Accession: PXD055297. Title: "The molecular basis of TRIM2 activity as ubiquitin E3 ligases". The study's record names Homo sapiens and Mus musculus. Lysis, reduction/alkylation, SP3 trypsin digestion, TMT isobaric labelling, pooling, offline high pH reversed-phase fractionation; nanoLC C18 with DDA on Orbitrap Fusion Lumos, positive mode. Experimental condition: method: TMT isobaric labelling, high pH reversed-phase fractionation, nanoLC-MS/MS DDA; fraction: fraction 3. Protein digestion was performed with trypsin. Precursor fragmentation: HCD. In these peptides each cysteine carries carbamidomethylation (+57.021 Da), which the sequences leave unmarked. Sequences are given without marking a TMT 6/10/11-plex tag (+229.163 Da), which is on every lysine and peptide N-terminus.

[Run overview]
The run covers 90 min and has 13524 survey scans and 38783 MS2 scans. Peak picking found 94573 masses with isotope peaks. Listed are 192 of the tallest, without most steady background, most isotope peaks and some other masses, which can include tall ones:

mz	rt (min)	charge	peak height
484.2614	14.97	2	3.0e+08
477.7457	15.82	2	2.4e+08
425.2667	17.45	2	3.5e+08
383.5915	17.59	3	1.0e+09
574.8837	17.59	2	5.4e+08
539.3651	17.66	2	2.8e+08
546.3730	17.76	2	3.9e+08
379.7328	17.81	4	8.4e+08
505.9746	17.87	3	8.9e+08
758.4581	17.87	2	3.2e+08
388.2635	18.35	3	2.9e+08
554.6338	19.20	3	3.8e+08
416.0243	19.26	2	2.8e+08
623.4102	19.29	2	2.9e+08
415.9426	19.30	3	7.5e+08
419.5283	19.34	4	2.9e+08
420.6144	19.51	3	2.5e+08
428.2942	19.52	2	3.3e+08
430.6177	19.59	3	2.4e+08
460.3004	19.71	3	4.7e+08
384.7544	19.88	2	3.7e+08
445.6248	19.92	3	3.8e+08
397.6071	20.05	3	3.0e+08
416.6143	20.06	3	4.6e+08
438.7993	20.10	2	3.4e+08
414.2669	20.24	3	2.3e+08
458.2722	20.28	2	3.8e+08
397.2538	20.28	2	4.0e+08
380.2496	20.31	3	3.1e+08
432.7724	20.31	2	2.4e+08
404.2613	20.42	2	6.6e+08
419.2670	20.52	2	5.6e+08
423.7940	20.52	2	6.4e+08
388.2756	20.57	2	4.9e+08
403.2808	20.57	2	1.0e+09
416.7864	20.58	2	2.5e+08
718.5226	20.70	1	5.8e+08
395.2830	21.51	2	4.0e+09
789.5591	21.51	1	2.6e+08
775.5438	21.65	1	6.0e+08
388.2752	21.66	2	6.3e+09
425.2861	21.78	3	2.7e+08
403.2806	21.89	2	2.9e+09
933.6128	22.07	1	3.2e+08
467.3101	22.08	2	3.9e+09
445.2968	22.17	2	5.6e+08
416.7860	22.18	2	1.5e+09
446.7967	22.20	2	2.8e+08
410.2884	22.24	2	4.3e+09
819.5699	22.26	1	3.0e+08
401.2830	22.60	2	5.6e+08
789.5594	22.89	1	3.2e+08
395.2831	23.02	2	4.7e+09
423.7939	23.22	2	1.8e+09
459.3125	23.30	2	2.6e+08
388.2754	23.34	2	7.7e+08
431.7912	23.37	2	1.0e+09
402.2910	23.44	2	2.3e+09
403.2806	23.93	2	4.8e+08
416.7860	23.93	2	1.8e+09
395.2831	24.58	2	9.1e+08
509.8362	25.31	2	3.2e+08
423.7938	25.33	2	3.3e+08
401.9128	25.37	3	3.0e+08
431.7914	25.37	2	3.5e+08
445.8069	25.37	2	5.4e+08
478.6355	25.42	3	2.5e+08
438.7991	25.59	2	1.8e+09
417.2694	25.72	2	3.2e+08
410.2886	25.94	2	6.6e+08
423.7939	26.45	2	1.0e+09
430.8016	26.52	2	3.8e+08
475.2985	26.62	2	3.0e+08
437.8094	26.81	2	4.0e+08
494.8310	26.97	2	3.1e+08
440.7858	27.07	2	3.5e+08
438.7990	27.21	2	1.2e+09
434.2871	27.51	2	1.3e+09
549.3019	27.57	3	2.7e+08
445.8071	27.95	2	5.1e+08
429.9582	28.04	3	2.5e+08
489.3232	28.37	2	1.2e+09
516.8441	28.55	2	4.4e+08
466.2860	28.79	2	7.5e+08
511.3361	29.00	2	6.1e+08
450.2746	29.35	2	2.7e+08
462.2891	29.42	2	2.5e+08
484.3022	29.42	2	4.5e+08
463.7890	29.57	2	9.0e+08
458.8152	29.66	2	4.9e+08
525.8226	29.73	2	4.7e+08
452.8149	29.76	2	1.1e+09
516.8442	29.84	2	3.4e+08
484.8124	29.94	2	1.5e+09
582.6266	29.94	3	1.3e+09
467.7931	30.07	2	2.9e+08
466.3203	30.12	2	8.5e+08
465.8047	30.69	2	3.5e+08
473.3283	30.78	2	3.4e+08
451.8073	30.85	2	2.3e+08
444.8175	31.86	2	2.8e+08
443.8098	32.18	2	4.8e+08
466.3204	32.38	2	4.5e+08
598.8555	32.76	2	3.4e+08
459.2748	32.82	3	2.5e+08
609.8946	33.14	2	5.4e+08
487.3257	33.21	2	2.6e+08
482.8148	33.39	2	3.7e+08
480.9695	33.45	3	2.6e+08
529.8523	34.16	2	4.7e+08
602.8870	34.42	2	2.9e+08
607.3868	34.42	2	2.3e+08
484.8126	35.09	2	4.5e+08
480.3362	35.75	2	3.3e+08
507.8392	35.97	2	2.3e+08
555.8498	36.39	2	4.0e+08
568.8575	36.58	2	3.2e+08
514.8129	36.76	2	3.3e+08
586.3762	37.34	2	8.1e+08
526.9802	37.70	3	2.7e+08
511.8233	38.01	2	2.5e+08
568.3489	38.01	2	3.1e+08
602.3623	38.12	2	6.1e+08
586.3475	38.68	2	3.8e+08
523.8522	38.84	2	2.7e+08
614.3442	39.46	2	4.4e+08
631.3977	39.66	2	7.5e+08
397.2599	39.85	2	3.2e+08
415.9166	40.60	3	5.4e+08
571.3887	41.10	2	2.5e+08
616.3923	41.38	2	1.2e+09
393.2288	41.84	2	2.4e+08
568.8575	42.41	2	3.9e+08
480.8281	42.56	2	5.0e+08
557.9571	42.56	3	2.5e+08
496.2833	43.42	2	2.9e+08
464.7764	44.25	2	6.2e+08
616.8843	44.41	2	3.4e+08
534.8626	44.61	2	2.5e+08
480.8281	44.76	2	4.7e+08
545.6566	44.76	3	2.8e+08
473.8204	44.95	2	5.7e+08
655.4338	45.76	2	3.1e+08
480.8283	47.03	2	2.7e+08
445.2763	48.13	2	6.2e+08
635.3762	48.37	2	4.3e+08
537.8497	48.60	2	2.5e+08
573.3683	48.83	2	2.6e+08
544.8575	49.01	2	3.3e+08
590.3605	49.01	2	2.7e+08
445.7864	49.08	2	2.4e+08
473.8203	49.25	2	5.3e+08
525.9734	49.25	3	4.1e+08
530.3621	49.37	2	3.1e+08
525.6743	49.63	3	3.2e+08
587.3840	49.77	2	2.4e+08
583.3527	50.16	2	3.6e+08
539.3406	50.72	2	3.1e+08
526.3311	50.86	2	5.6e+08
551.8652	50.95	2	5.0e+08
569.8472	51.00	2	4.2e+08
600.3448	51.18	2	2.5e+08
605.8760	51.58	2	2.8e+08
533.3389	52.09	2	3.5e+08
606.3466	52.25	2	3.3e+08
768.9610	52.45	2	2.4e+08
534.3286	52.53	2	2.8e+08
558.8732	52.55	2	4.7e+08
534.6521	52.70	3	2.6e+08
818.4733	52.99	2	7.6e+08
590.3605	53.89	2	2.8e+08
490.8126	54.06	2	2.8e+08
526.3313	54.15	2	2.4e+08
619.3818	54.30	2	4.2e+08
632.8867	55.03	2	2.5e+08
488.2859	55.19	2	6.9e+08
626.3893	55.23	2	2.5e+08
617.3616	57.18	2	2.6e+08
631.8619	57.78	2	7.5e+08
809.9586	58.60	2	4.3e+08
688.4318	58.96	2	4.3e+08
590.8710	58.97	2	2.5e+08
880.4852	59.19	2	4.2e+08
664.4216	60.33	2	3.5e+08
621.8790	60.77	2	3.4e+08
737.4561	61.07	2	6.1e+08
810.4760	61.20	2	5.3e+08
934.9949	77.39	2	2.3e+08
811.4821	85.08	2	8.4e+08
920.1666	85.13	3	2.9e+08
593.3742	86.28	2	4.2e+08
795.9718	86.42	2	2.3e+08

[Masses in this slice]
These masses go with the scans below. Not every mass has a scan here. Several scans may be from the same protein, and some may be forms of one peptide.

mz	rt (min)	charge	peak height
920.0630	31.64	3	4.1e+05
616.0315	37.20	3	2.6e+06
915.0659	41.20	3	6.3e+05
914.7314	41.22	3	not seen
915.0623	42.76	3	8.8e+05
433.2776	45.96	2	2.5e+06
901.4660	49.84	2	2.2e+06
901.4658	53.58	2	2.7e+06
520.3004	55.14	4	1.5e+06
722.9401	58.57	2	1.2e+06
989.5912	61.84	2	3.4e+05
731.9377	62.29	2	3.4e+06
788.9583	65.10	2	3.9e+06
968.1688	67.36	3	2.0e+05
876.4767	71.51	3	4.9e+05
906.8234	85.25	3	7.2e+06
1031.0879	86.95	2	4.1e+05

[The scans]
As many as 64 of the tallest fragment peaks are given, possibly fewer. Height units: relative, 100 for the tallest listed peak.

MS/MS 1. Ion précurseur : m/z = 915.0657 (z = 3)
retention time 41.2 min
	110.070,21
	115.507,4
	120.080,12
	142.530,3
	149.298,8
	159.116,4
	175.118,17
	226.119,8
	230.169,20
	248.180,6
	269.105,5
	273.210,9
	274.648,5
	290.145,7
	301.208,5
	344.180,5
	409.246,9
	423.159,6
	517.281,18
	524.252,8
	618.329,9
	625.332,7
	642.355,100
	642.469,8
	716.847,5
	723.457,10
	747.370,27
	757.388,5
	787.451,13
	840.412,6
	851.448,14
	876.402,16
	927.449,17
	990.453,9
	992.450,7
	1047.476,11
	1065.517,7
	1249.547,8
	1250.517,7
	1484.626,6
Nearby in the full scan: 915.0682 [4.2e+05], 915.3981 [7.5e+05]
Peptide call: ASETEENGSDSFM[+15.9949]HSMDPQLER via the M+1 peak (moderate, 70%); alternatively ASETEENGSDSFMHSM[+15.9949]DPQLER via the M+1 peak (very low, 25%)
Ions assigned (top candidate): 110.070 -> H immonium; 120.080 -> F immonium; 175.118 -> y(1); 226.119 -> int. PQ; 230.169 -> whole tag; 273.210 -> a(1); 301.208 -> b(1); 517.281 -> b(3); 618.329 -> b(4); 625.332 -> y(5)-17; 642.355 -> y(5); 747.370 -> b(5); 757.388 -> y(6); 876.402 -> b(6); 990.453 -> b(7); 1047.476 -> b(8); 1249.547 -> b(10)

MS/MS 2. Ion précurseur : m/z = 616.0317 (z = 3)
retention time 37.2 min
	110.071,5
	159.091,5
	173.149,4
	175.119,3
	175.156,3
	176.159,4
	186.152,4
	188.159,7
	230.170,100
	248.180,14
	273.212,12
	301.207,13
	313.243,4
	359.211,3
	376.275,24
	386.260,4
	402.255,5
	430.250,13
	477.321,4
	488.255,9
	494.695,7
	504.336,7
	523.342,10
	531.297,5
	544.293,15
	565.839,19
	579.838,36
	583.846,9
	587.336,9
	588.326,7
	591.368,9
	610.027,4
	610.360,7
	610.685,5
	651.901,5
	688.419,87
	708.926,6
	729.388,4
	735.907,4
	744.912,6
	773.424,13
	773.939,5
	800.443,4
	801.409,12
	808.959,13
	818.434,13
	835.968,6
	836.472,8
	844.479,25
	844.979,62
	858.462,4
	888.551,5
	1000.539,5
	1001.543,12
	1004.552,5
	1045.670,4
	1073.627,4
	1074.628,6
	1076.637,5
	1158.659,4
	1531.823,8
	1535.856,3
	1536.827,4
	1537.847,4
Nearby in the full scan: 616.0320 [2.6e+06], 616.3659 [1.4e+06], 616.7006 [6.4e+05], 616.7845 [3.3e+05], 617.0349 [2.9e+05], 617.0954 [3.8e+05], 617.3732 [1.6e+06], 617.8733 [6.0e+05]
Peptide call: AENAWKPSQK (very high, 99%)
Ions assigned: 159.091 -> W immonium; 230.170 -> whole tag; 273.212 -> a(1); 301.207 -> b(1); 376.275 -> y(1); 402.255 -> a(2); 430.250 -> b(2); 504.336 -> y(2); 523.342 -> y(5)^2; 544.293 -> b(3); 579.838 -> b(6)^2; 591.368 -> y(3); 610.027 -> p-18^3; 610.360 -> p-17^3; 651.901 -> y(7)^2; 688.419 -> y(4); 708.926 -> y(8)^2; 735.907 -> b(9)^2; 801.409 -> b(5); 1045.670 -> y(5); 1158.659 -> b(6)

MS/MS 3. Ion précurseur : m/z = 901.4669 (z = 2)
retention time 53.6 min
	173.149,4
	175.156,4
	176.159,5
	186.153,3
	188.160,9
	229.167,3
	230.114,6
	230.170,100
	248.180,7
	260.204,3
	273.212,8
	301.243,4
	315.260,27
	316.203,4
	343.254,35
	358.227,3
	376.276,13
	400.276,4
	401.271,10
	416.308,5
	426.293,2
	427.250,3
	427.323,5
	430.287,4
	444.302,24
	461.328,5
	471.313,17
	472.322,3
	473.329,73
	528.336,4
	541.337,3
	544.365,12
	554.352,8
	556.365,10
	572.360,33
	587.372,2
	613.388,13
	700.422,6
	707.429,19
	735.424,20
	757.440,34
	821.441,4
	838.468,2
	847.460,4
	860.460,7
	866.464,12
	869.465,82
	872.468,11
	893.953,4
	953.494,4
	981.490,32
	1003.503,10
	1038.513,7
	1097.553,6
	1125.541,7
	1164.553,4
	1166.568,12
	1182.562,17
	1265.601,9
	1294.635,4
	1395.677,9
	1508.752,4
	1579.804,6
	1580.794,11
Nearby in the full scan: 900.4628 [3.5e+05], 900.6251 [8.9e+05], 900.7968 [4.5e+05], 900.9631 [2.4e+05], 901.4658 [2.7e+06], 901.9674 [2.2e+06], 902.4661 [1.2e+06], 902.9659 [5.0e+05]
Peptide call: LTQYMDGSGM[+15.9949]PK (very high, 99%)
Ions assigned: 230.114 -> int. TQ; 230.170 -> whole tag; 315.260 -> a(1); 343.254 -> b(1); 376.276 -> y(1); 416.308 -> a(2); 426.293 -> b(2)-18; 444.302 -> b(2); 473.329 -> y(2); 544.365 -> a(3); 554.352 -> b(3)-18; 556.365 -> y(3)-64; 572.360 -> b(3); 613.388 -> y(4)-64; 700.422 -> y(5)-64; 707.429 -> a(4); 735.424 -> b(4); 757.440 -> y(6)-64; 821.441 -> y(6); 838.468 -> a(5); 866.464 -> b(5); 869.465 -> p-64^2; 872.468 -> y(7)-64; 953.494 -> a(6); 981.490 -> b(6); 1003.503 -> y(8)-64; 1038.513 -> b(7); 1097.553 -> a(8); 1125.541 -> b(8); 1164.553 -> b(9)-18; 1166.568 -> y(9)-64; 1182.562 -> b(9); 1265.601 -> b(10)-64; 1294.635 -> y(10)-64; 1395.677 -> y(11)-64

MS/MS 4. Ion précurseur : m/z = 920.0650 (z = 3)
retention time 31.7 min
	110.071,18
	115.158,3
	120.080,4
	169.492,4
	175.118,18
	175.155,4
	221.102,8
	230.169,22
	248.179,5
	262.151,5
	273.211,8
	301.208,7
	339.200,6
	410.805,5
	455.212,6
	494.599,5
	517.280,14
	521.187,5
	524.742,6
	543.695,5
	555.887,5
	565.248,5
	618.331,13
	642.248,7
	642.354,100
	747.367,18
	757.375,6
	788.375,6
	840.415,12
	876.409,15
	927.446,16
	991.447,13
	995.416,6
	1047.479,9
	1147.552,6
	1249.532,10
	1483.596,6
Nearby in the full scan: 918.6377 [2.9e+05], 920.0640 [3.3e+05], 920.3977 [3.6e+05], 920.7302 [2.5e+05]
Peptide call: ASETEENGSDSFM[+15.9949]HSM[+15.9949]DPQLER (very high, 99%)
Ions assigned: 110.071 -> H immonium; 120.080 -> F immonium; 175.118 -> y(1); 230.169 -> whole tag; 273.211 -> a(1); 301.208 -> b(1); 339.200 -> int. PQL; 517.280 -> b(3); 618.331 -> b(4); 642.354 -> y(5); 747.367 -> b(5); 757.375 -> y(6); 840.415 -> y(7)-64; 876.409 -> b(6); 927.446 -> y(8)-64; 991.447 -> y(8); 1047.479 -> b(8); 1249.532 -> b(10)

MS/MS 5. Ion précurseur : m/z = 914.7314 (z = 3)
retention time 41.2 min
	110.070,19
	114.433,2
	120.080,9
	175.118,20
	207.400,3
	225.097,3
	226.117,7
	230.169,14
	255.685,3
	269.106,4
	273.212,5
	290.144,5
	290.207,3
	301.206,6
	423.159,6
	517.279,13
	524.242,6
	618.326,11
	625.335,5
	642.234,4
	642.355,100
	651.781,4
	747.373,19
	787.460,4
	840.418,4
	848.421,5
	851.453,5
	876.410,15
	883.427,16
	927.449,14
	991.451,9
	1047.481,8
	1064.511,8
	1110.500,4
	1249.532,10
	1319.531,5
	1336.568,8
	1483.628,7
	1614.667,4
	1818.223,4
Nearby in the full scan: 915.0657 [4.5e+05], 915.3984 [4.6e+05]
Against scan 4, this peptide measures about 16.00 Da lighter. Recurring here: that scan's b(4), b(5), b(6), b(8), b(10), y(1), y(5) and y(8).
Peptide call: ASETEENGSDSFMHSM[+15.9949]DPQLER (very high, 98%)
Ions assigned: 110.070 -> H immonium; 120.080 -> F immonium; 175.118 -> y(1); 225.097 -> int. HS; 226.117 -> int. PQ; 230.169 -> whole tag; 269.106 -> int. MH; 273.212 -> a(1); 301.206 -> b(1); 517.279 -> b(3); 618.326 -> b(4); 625.335 -> y(5)-17; 642.355 -> y(5); 747.373 -> b(5); 840.418 -> y(7)-64; 848.421 -> a(6); 876.410 -> b(6); 927.449 -> y(8)-64; 991.451 -> y(8); 1047.481 -> b(8); 1064.511 -> y(9)-64; 1110.500 -> y(9)-18; 1249.532 -> b(10); 1319.531 -> b(11)-17; 1336.568 -> b(11); 1483.628 -> b(12); 1614.667 -> b(13)

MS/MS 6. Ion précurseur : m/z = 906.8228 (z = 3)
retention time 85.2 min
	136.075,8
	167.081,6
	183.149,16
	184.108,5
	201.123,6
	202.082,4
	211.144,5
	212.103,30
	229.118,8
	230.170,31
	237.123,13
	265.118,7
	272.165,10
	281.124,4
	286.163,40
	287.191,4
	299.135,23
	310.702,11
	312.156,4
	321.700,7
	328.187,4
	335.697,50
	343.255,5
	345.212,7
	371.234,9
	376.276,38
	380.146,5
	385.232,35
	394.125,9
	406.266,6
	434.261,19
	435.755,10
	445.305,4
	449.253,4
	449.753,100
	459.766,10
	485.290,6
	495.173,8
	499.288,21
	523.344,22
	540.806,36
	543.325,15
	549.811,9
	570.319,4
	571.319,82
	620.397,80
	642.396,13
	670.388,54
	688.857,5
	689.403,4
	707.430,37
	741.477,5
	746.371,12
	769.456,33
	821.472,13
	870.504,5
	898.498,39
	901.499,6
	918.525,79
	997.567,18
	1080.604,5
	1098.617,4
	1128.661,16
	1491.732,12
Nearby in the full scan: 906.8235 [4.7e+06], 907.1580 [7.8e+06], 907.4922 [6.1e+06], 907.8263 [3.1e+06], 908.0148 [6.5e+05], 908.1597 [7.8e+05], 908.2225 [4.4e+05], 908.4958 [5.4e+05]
Peptide call: GFHVVEVTYDDVPIPNSPFK (very high, 99%)
Ions assigned: 136.075 -> Y immonium; 183.149 -> int. PI-28; 184.108 -> int. PN-28; 201.123 -> int. VT; 202.082 -> int. NS; 211.144 -> int. PI; 212.103 -> int. PN; 229.118 -> int. VE; 230.170 -> whole tag; 237.123 -> int. TY-28; 265.118 -> int. TY; 281.124 -> int. PNS-18; 286.163 -> b(3)^2; 287.191 -> b(1); 299.135 -> int. PNS; 310.702 -> y(3)^2; 312.156 -> int. DVP; 328.187 -> int. VVE; 335.697 -> b(4)^2; 345.212 -> y(4)-18^2; 376.276 -> y(1); 380.146 -> int. TYD; 385.232 -> b(5)^2; 394.125 -> int. YDD; 406.266 -> a(2); 434.261 -> b(2); 449.753 -> b(6)^2; 459.766 -> y(6)^2; 495.173 -> int. TYDD; 499.288 -> b(7)^2; 523.344 -> y(2); 540.806 -> b(8)-18^2; 543.325 -> a(3); 549.811 -> b(8)^2; 571.319 -> b(3); 620.397 -> y(3); 642.396 -> a(4); 670.388 -> b(4); 688.857 -> b(10)^2; 707.430 -> y(4); 746.371 -> b(11)^2; 769.456 -> b(5); 821.472 -> y(5); 870.504 -> a(6); 898.498 -> b(6); 901.499 -> y(6)-17; 918.525 -> y(6); 997.567 -> b(7); 1080.604 -> b(8)-18; 1098.617 -> b(8); 1128.661 -> y(8); 1491.732 -> b(11)

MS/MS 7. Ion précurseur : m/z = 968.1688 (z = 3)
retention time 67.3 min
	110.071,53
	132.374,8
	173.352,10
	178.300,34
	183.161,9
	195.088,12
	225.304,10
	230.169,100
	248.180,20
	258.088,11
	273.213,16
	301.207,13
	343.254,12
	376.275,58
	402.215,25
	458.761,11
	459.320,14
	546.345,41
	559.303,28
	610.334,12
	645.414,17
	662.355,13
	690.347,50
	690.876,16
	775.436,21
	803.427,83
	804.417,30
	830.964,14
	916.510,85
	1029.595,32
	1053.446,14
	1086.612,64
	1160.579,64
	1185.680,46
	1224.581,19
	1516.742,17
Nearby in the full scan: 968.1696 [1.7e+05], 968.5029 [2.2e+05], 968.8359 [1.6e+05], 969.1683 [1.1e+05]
Peptide call: AGSNMLLIGVHGPTTPCEEVSM[+15.9949]K (very high, 99%)
Ions assigned: 110.071 -> H immonium; 195.088 -> int. HG; 230.169 -> whole tag; 258.088 -> int. PC; 273.213 -> a(1); 301.207 -> b(1); 376.275 -> y(1); 546.345 -> y(3)-64; 559.303 -> b(4); 645.414 -> y(4)-64; 690.347 -> b(5); 775.436 -> a(6); 803.427 -> b(6); 916.510 -> b(7); 1029.595 -> b(8); 1086.612 -> b(9); 1160.579 -> y(8)-64; 1185.680 -> b(10); 1224.581 -> y(8); 1516.742 -> y(12)-64

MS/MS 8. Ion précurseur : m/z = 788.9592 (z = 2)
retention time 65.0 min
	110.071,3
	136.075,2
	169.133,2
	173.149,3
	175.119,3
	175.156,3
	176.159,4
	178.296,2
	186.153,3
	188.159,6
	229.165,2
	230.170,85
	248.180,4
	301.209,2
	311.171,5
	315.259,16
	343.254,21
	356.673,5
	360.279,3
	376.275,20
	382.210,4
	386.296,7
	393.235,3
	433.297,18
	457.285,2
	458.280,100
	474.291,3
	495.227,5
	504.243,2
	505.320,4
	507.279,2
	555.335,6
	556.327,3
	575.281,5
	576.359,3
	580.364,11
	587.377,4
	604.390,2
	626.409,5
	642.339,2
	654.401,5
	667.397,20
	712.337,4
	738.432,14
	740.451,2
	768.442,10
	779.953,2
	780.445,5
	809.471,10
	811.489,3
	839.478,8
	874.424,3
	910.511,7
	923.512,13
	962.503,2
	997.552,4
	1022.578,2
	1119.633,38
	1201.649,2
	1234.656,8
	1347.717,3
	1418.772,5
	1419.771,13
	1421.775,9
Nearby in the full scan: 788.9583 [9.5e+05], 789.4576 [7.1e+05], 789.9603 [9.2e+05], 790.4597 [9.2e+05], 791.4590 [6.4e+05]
Peptide call: LDPVNAASFGK (very high, 99%)
Ions assigned: 230.170 -> whole tag; 311.171 -> int. PVN; 315.259 -> a(1); 343.254 -> b(1); 376.275 -> y(1); 382.210 -> int. PVNA; 433.297 -> y(2); 458.280 -> b(2); 555.335 -> b(3); 580.364 -> y(3); 626.409 -> a(4); 654.401 -> b(4); 667.397 -> y(4); 738.432 -> y(5); 740.451 -> a(5); 768.442 -> b(5); 779.953 -> p-18^2; 780.445 -> p-17^2; 809.471 -> y(6); 811.489 -> a(6); 839.478 -> b(6); 910.511 -> b(7); 923.512 -> y(7); 997.552 -> b(8); 1022.578 -> y(8); 1119.633 -> y(9); 1201.649 -> b(10); 1234.656 -> y(10)

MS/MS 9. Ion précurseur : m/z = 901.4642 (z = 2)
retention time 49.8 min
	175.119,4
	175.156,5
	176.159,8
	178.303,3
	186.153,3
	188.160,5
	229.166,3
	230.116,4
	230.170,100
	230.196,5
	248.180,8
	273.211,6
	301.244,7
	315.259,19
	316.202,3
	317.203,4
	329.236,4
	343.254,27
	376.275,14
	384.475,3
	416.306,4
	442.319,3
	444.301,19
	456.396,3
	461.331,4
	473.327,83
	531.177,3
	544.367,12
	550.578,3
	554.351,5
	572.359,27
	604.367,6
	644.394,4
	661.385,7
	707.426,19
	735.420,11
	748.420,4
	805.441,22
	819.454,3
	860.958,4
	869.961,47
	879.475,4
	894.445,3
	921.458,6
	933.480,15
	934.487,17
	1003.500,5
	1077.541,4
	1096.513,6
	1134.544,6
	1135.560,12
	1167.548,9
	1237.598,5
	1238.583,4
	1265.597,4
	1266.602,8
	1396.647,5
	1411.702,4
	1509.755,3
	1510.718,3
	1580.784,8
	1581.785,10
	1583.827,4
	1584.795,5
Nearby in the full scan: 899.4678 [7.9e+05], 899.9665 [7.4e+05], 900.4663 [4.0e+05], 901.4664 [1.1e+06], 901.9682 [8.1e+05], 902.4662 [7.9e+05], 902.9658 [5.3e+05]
Same precursor as scan 3, but 4 min earlier. A modification may sit on another residue here, which would move the fragments between the two sites. Shared peaks include scan 3's b(1), b(2), b(3), b(4), y(1) and y(2).
Peptide call: LTQYM[+15.9949]DGSGMPK (very high, 99%)
Ions assigned: 230.170 -> whole tag; 315.259 -> a(1); 343.254 -> b(1); 376.275 -> y(1); 416.306 -> a(2); 444.301 -> b(2); 473.327 -> y(2); 544.367 -> a(3); 554.351 -> b(3)-18; 572.359 -> b(3); 604.367 -> y(3); 661.385 -> y(4); 707.426 -> a(4); 735.420 -> b(4); 748.420 -> y(5); 805.441 -> y(6); 933.480 -> b(6)-64; 934.487 -> b(6)-64 isotope; 1003.500 -> y(8)-64; 1077.541 -> b(8)-64; 1265.597 -> b(10)-64

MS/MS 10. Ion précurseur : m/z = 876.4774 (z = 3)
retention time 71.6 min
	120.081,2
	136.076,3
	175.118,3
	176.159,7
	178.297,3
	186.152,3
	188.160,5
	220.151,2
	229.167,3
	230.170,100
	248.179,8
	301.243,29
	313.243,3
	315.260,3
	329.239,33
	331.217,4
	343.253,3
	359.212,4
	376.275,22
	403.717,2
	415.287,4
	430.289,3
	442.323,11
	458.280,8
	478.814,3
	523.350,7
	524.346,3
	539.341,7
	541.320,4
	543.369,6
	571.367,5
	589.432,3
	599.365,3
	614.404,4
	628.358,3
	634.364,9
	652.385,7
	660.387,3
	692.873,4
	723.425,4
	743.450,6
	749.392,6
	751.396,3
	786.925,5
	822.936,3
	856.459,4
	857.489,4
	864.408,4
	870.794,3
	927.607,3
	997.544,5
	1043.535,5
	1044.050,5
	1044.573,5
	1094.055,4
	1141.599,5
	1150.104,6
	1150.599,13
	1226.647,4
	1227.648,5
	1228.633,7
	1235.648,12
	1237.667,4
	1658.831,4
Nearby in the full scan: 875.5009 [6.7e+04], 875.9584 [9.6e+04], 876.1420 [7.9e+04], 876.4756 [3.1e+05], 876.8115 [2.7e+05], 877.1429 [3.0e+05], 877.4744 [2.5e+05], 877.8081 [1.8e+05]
Peptide call: VLTAENLSWYKDDEEK (very high, 99%)
Ions assigned: 136.076 -> Y immonium; 230.170 -> whole tag; 301.243 -> a(1); 329.239 -> b(1); 376.275 -> y(1); 442.323 -> b(2); 543.369 -> b(3); 614.404 -> b(4); 634.364 -> y(3); 692.873 -> y(7)^2; 743.450 -> b(5); 749.392 -> y(4); 857.489 -> b(6); 864.408 -> y(5); 870.794 -> p-17^3; 997.544 -> b(13)^2; 1141.599 -> y(15)-17^2; 1150.104 -> y(15)^2; 1150.599 -> y(15)^2 isotope; 1226.647 -> b(9)-17; 1227.648 -> b(9)-17 isotope

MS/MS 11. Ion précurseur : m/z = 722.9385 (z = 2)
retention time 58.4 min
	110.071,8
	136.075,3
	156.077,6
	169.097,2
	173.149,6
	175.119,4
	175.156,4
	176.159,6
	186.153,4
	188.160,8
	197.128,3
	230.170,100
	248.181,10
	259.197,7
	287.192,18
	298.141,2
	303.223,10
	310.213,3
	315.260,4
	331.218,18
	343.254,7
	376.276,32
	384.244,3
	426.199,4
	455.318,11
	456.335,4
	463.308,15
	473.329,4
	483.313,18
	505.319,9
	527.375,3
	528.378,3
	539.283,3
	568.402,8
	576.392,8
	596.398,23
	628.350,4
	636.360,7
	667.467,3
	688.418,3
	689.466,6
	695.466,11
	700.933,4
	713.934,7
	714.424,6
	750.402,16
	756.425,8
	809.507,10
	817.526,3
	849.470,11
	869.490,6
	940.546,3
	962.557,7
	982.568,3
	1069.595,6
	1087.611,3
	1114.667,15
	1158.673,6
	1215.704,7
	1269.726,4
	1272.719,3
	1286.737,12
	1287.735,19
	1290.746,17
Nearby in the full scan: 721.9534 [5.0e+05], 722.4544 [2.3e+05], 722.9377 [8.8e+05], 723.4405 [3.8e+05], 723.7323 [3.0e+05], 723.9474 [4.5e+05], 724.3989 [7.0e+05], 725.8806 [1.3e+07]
Peptide call: GPVLVNMEK (high, 90%)
Ions assigned: 230.170 -> whole tag; 259.197 -> a(1); 287.192 -> b(1); 310.213 -> int. PVL; 376.276 -> y(1); 384.244 -> b(2); 455.318 -> a(3); 483.313 -> b(3); 505.319 -> y(2); 568.402 -> a(4); 596.398 -> b(4); 636.360 -> y(3); 667.467 -> a(5); 695.466 -> b(5); 713.934 -> p-18^2; 714.424 -> p-17^2; 750.402 -> y(4); 809.507 -> b(6); 849.470 -> y(5); 940.546 -> b(7); 962.557 -> y(6); 1069.595 -> b(8); 1158.673 -> y(8)

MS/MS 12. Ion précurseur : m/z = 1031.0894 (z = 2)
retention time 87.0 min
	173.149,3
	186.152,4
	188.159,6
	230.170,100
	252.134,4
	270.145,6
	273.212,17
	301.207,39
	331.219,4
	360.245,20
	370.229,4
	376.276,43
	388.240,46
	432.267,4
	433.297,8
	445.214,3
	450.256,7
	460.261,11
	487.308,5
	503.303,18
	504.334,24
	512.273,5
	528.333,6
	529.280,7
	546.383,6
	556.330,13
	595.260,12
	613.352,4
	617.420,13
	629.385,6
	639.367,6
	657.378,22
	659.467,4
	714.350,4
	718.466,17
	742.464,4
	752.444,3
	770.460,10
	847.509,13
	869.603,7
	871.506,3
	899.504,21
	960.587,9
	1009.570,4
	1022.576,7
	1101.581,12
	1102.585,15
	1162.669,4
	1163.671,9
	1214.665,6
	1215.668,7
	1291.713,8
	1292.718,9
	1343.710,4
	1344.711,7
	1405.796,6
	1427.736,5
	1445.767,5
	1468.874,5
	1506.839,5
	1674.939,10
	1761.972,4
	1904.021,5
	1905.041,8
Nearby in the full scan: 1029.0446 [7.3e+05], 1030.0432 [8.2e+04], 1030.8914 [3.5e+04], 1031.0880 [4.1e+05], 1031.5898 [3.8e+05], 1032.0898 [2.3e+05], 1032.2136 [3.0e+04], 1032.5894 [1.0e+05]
Peptide call: ASPATIEMAIETLQK (very high, 99%)
Ions assigned: 230.170 -> whole tag; 252.134 -> int. PAT-18; 270.145 -> int. PAT; 273.212 -> a(1); 301.207 -> b(1); 360.245 -> a(2); 370.229 -> b(2)-18; 376.276 -> y(1); 388.240 -> b(2); 445.214 -> int. IEMA; 487.308 -> y(2)-17; 504.334 -> y(2); 512.273 -> int. PATIE; 528.333 -> a(4); 556.330 -> b(4); 617.420 -> y(3); 629.385 -> a(5); 639.367 -> b(5)-18; 657.378 -> b(5); 718.466 -> y(4); 742.464 -> a(6); 752.444 -> b(6)-18; 770.460 -> b(6); 847.509 -> y(5); 871.506 -> a(7); 899.504 -> b(7); 960.587 -> y(6); 1022.576 -> p-17^2; 1101.581 -> b(9); 1102.585 -> b(9) isotope; 1162.669 -> y(8); 1214.665 -> b(10); 1215.668 -> b(10) isotope; 1291.713 -> y(9); 1292.718 -> y(9) isotope; 1343.710 -> b(11)

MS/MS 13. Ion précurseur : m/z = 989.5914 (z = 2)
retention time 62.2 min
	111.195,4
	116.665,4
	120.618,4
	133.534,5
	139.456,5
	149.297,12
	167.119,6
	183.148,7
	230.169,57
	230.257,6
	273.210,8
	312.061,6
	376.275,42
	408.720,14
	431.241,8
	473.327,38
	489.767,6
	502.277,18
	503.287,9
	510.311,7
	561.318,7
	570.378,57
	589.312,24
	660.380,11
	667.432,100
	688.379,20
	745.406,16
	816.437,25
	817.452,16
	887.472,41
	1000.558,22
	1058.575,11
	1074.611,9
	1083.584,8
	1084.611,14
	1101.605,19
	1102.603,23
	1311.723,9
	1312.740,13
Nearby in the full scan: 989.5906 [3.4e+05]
Peptide call: GSGASVGAALTPLPPPK (very high, 99%)
Ions assigned: 230.169 -> whole tag; 376.275 -> y(1); 431.241 -> b(3); 473.327 -> y(2); 502.277 -> b(4); 561.318 -> a(5); 570.378 -> y(3); 589.312 -> b(5); 660.380 -> a(6); 667.432 -> y(4); 688.379 -> b(6); 745.406 -> b(7); 816.437 -> b(8); 887.472 -> b(9); 1000.558 -> b(10); 1083.584 -> b(11)-18; 1101.605 -> b(11); 1102.603 -> b(11) isotope

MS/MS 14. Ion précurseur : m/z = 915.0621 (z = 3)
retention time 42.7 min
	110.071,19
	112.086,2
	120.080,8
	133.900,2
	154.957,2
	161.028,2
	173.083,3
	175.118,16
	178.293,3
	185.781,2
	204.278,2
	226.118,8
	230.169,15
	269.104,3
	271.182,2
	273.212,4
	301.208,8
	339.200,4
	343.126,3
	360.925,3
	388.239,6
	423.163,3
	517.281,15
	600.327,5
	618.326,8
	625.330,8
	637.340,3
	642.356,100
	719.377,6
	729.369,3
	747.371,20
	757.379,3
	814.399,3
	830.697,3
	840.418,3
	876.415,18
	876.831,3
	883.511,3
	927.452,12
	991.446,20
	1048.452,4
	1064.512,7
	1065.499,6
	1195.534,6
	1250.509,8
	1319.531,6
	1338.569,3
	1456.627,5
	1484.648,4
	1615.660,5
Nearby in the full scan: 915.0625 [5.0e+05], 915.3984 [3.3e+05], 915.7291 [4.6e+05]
Against scan 5, this peptide measures about 0.99 Da heavier. Shared peaks include scan 5's b(1), b(3), b(4), b(5), b(6), y(1) and y(5). Shifted by that mass: that scan's b(8) to 1048.452, b(10) to 1250.509, b(12) to 1484.648, b(13) to 1615.660.
Peptide call: ASETEEN[+0.9840]GSDSFMHSM[+15.9949]DPQLER (low, 55%); alternatively ASETEEN[+0.9840]GSDSFM[+15.9949]HSMDPQLER (very low, 35%)
Ions assigned (top candidate): 110.071 -> H immonium; 112.086 -> R-17 immonium; 120.080 -> F immonium; 175.118 -> y(1); 226.118 -> int. PQ; 230.169 -> whole tag; 269.104 -> int. MH; 273.212 -> a(1); 301.208 -> b(1); 339.200 -> int. PQL; 388.239 -> b(2); 517.281 -> b(3); 600.327 -> b(4)-18; 618.326 -> b(4); 625.330 -> y(5)-17; 642.356 -> y(5); 719.377 -> a(5); 729.369 -> b(5)-18; 747.371 -> b(5); 757.379 -> y(6); 840.418 -> y(7)-64; 876.415 -> b(6); 927.452 -> y(8)-64; 991.446 -> b(7); 1048.452 -> b(8); 1064.512 -> y(9)-64; 1250.509 -> b(10); 1319.531 -> b(11)-18; 1456.627 -> a(12); 1484.648 -> b(12); 1615.660 -> b(13)

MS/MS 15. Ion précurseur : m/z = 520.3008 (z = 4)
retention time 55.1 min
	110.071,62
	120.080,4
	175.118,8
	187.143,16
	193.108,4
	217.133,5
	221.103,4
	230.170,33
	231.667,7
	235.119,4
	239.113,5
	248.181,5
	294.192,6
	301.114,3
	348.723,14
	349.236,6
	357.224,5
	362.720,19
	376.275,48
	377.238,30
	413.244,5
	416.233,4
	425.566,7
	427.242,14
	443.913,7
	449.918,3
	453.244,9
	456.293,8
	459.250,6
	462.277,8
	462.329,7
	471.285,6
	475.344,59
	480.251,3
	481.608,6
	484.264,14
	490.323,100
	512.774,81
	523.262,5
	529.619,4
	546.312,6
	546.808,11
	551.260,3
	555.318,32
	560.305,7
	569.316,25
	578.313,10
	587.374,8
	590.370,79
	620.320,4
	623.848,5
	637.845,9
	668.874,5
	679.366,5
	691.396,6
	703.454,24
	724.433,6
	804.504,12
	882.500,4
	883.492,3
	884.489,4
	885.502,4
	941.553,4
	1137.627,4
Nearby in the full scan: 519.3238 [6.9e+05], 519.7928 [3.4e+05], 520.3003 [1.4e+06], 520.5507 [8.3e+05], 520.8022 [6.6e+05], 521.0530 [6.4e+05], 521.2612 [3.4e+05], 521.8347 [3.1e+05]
Peptide call: FIPHENGIHTIDVK (very high, 99%)
Ions assigned: 110.071 -> H immonium; 120.080 -> F immonium; 221.103 -> int. HT-18; 230.170 -> whole tag; 235.119 -> int. PH; 239.113 -> int. HT; 301.114 -> int. ENG; 362.720 -> b(4)^2; 376.275 -> y(1); 377.238 -> b(1); 425.566 -> b(9)^3; 427.242 -> b(5)^2; 459.250 -> b(10)^3; 462.277 -> y(6)-18^2; 462.329 -> a(2); 471.285 -> y(6)^2; 475.344 -> y(2); 484.264 -> b(6)^2; 490.323 -> b(2); 512.774 -> b(7)^2; 560.305 -> b(8)-18^2; 569.316 -> b(8)^2; 587.374 -> b(3); 590.370 -> y(3); 637.845 -> b(9)^2; 668.874 -> y(10)-18^2; 679.366 -> b(10)-18^2; 703.454 -> y(4); 724.433 -> b(4); 804.504 -> y(5); 941.553 -> y(6); 1137.627 -> b(8)

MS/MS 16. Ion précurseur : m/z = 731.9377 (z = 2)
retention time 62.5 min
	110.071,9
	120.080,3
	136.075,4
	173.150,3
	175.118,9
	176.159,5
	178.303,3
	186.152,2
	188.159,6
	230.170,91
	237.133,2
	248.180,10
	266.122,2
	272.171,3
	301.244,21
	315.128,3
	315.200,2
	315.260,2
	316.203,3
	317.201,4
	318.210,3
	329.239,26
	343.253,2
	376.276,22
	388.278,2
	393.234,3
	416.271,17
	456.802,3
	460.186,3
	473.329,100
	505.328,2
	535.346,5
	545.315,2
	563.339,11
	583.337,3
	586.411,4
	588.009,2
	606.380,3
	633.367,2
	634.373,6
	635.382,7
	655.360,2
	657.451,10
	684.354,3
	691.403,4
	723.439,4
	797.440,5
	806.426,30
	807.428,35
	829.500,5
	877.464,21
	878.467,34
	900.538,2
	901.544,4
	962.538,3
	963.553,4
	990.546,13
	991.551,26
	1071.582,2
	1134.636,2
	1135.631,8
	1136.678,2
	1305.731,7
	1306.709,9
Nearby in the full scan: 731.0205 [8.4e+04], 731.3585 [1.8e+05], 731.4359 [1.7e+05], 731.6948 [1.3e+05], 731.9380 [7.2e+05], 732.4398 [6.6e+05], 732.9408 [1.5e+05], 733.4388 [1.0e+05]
Peptide call: VSFAGDAIPK (very high, 99%)
Ions assigned: 120.080 -> F immonium; 230.170 -> whole tag; 301.244 -> a(1); 315.128 -> int. AGDA; 329.239 -> b(1); 376.276 -> y(1); 388.278 -> a(2); 416.271 -> b(2); 473.329 -> y(2); 535.346 -> a(3); 563.339 -> b(3); 586.411 -> y(3); 606.380 -> a(4); 634.373 -> b(4); 657.451 -> y(4); 691.403 -> b(5); 806.426 -> b(6); 829.500 -> y(6); 877.464 -> b(7); 900.538 -> y(7); 990.546 -> b(8); 1134.636 -> y(9)

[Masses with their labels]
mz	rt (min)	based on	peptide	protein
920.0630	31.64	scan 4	ASETEENGSDSFM[+15.9949]HSM[+15.9949]DPQLER	Dnm1
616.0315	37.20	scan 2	AENAWKPSQK	Eif4g3
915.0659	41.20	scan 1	ASETEENGSDSFM[+15.9949]HSMDPQLER via the M+1 peak (site uncertain)	Dnm1
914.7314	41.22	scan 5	ASETEENGSDSFMHSM[+15.9949]DPQLER	Dnm1
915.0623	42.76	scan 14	ASETEEN[+0.9840]GSDSFMHSM[+15.9949]DPQLER (site uncertain)	Dnm1
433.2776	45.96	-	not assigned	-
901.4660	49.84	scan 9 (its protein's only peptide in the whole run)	LTQYM[+15.9949]DGSGMPK	Camk2d (rests on one peptide)
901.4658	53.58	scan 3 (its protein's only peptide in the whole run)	LTQYMDGSGM[+15.9949]PK	Camk2d (rests on one peptide)
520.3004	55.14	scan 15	FIPHENGIHTIDVK	Flnb
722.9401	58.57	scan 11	GPVLVNMEK	Vwa8
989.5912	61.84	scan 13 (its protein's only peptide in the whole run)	GSGASVGAALTPLPPPK	Ino80e (rests on one peptide)
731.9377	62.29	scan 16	VSFAGDAIPK	Flnb
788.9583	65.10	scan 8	LDPVNAASFGK	Rfx3 (or a close relative)
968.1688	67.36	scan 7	AGSNMLLIGVHGPTTPCEEVSM[+15.9949]K	Flnb
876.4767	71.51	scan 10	VLTAENLSWYKDDEEK	Dnm1
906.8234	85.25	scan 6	GFHVVEVTYDDVPIPNSPFK	Flnb
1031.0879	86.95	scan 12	ASPATIEMAIETLQK	Rfx3

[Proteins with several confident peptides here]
- Scans 1, 4, 5, 10 and 14: 2 peptides of Dynamin-1 (Dnm1, P39053). These scans cover residues 544-559 and 636-657 of its 867 residues.
- Scans 6, 7, 15 and 16: 4 peptides of Filamin-B (Flnb, Q80X90). These scans cover residues 430-439, 1300-1319, 2347-2360 and 2540-2562 of its 2602 residues.
- Scans 8 and 12: 2 peptides of Transcription factor RFX3 (Rfx3, P48381). These scans cover residues 154-168 and 217-227 of its 749 residues. 1 of the peptides could also come from a close relative.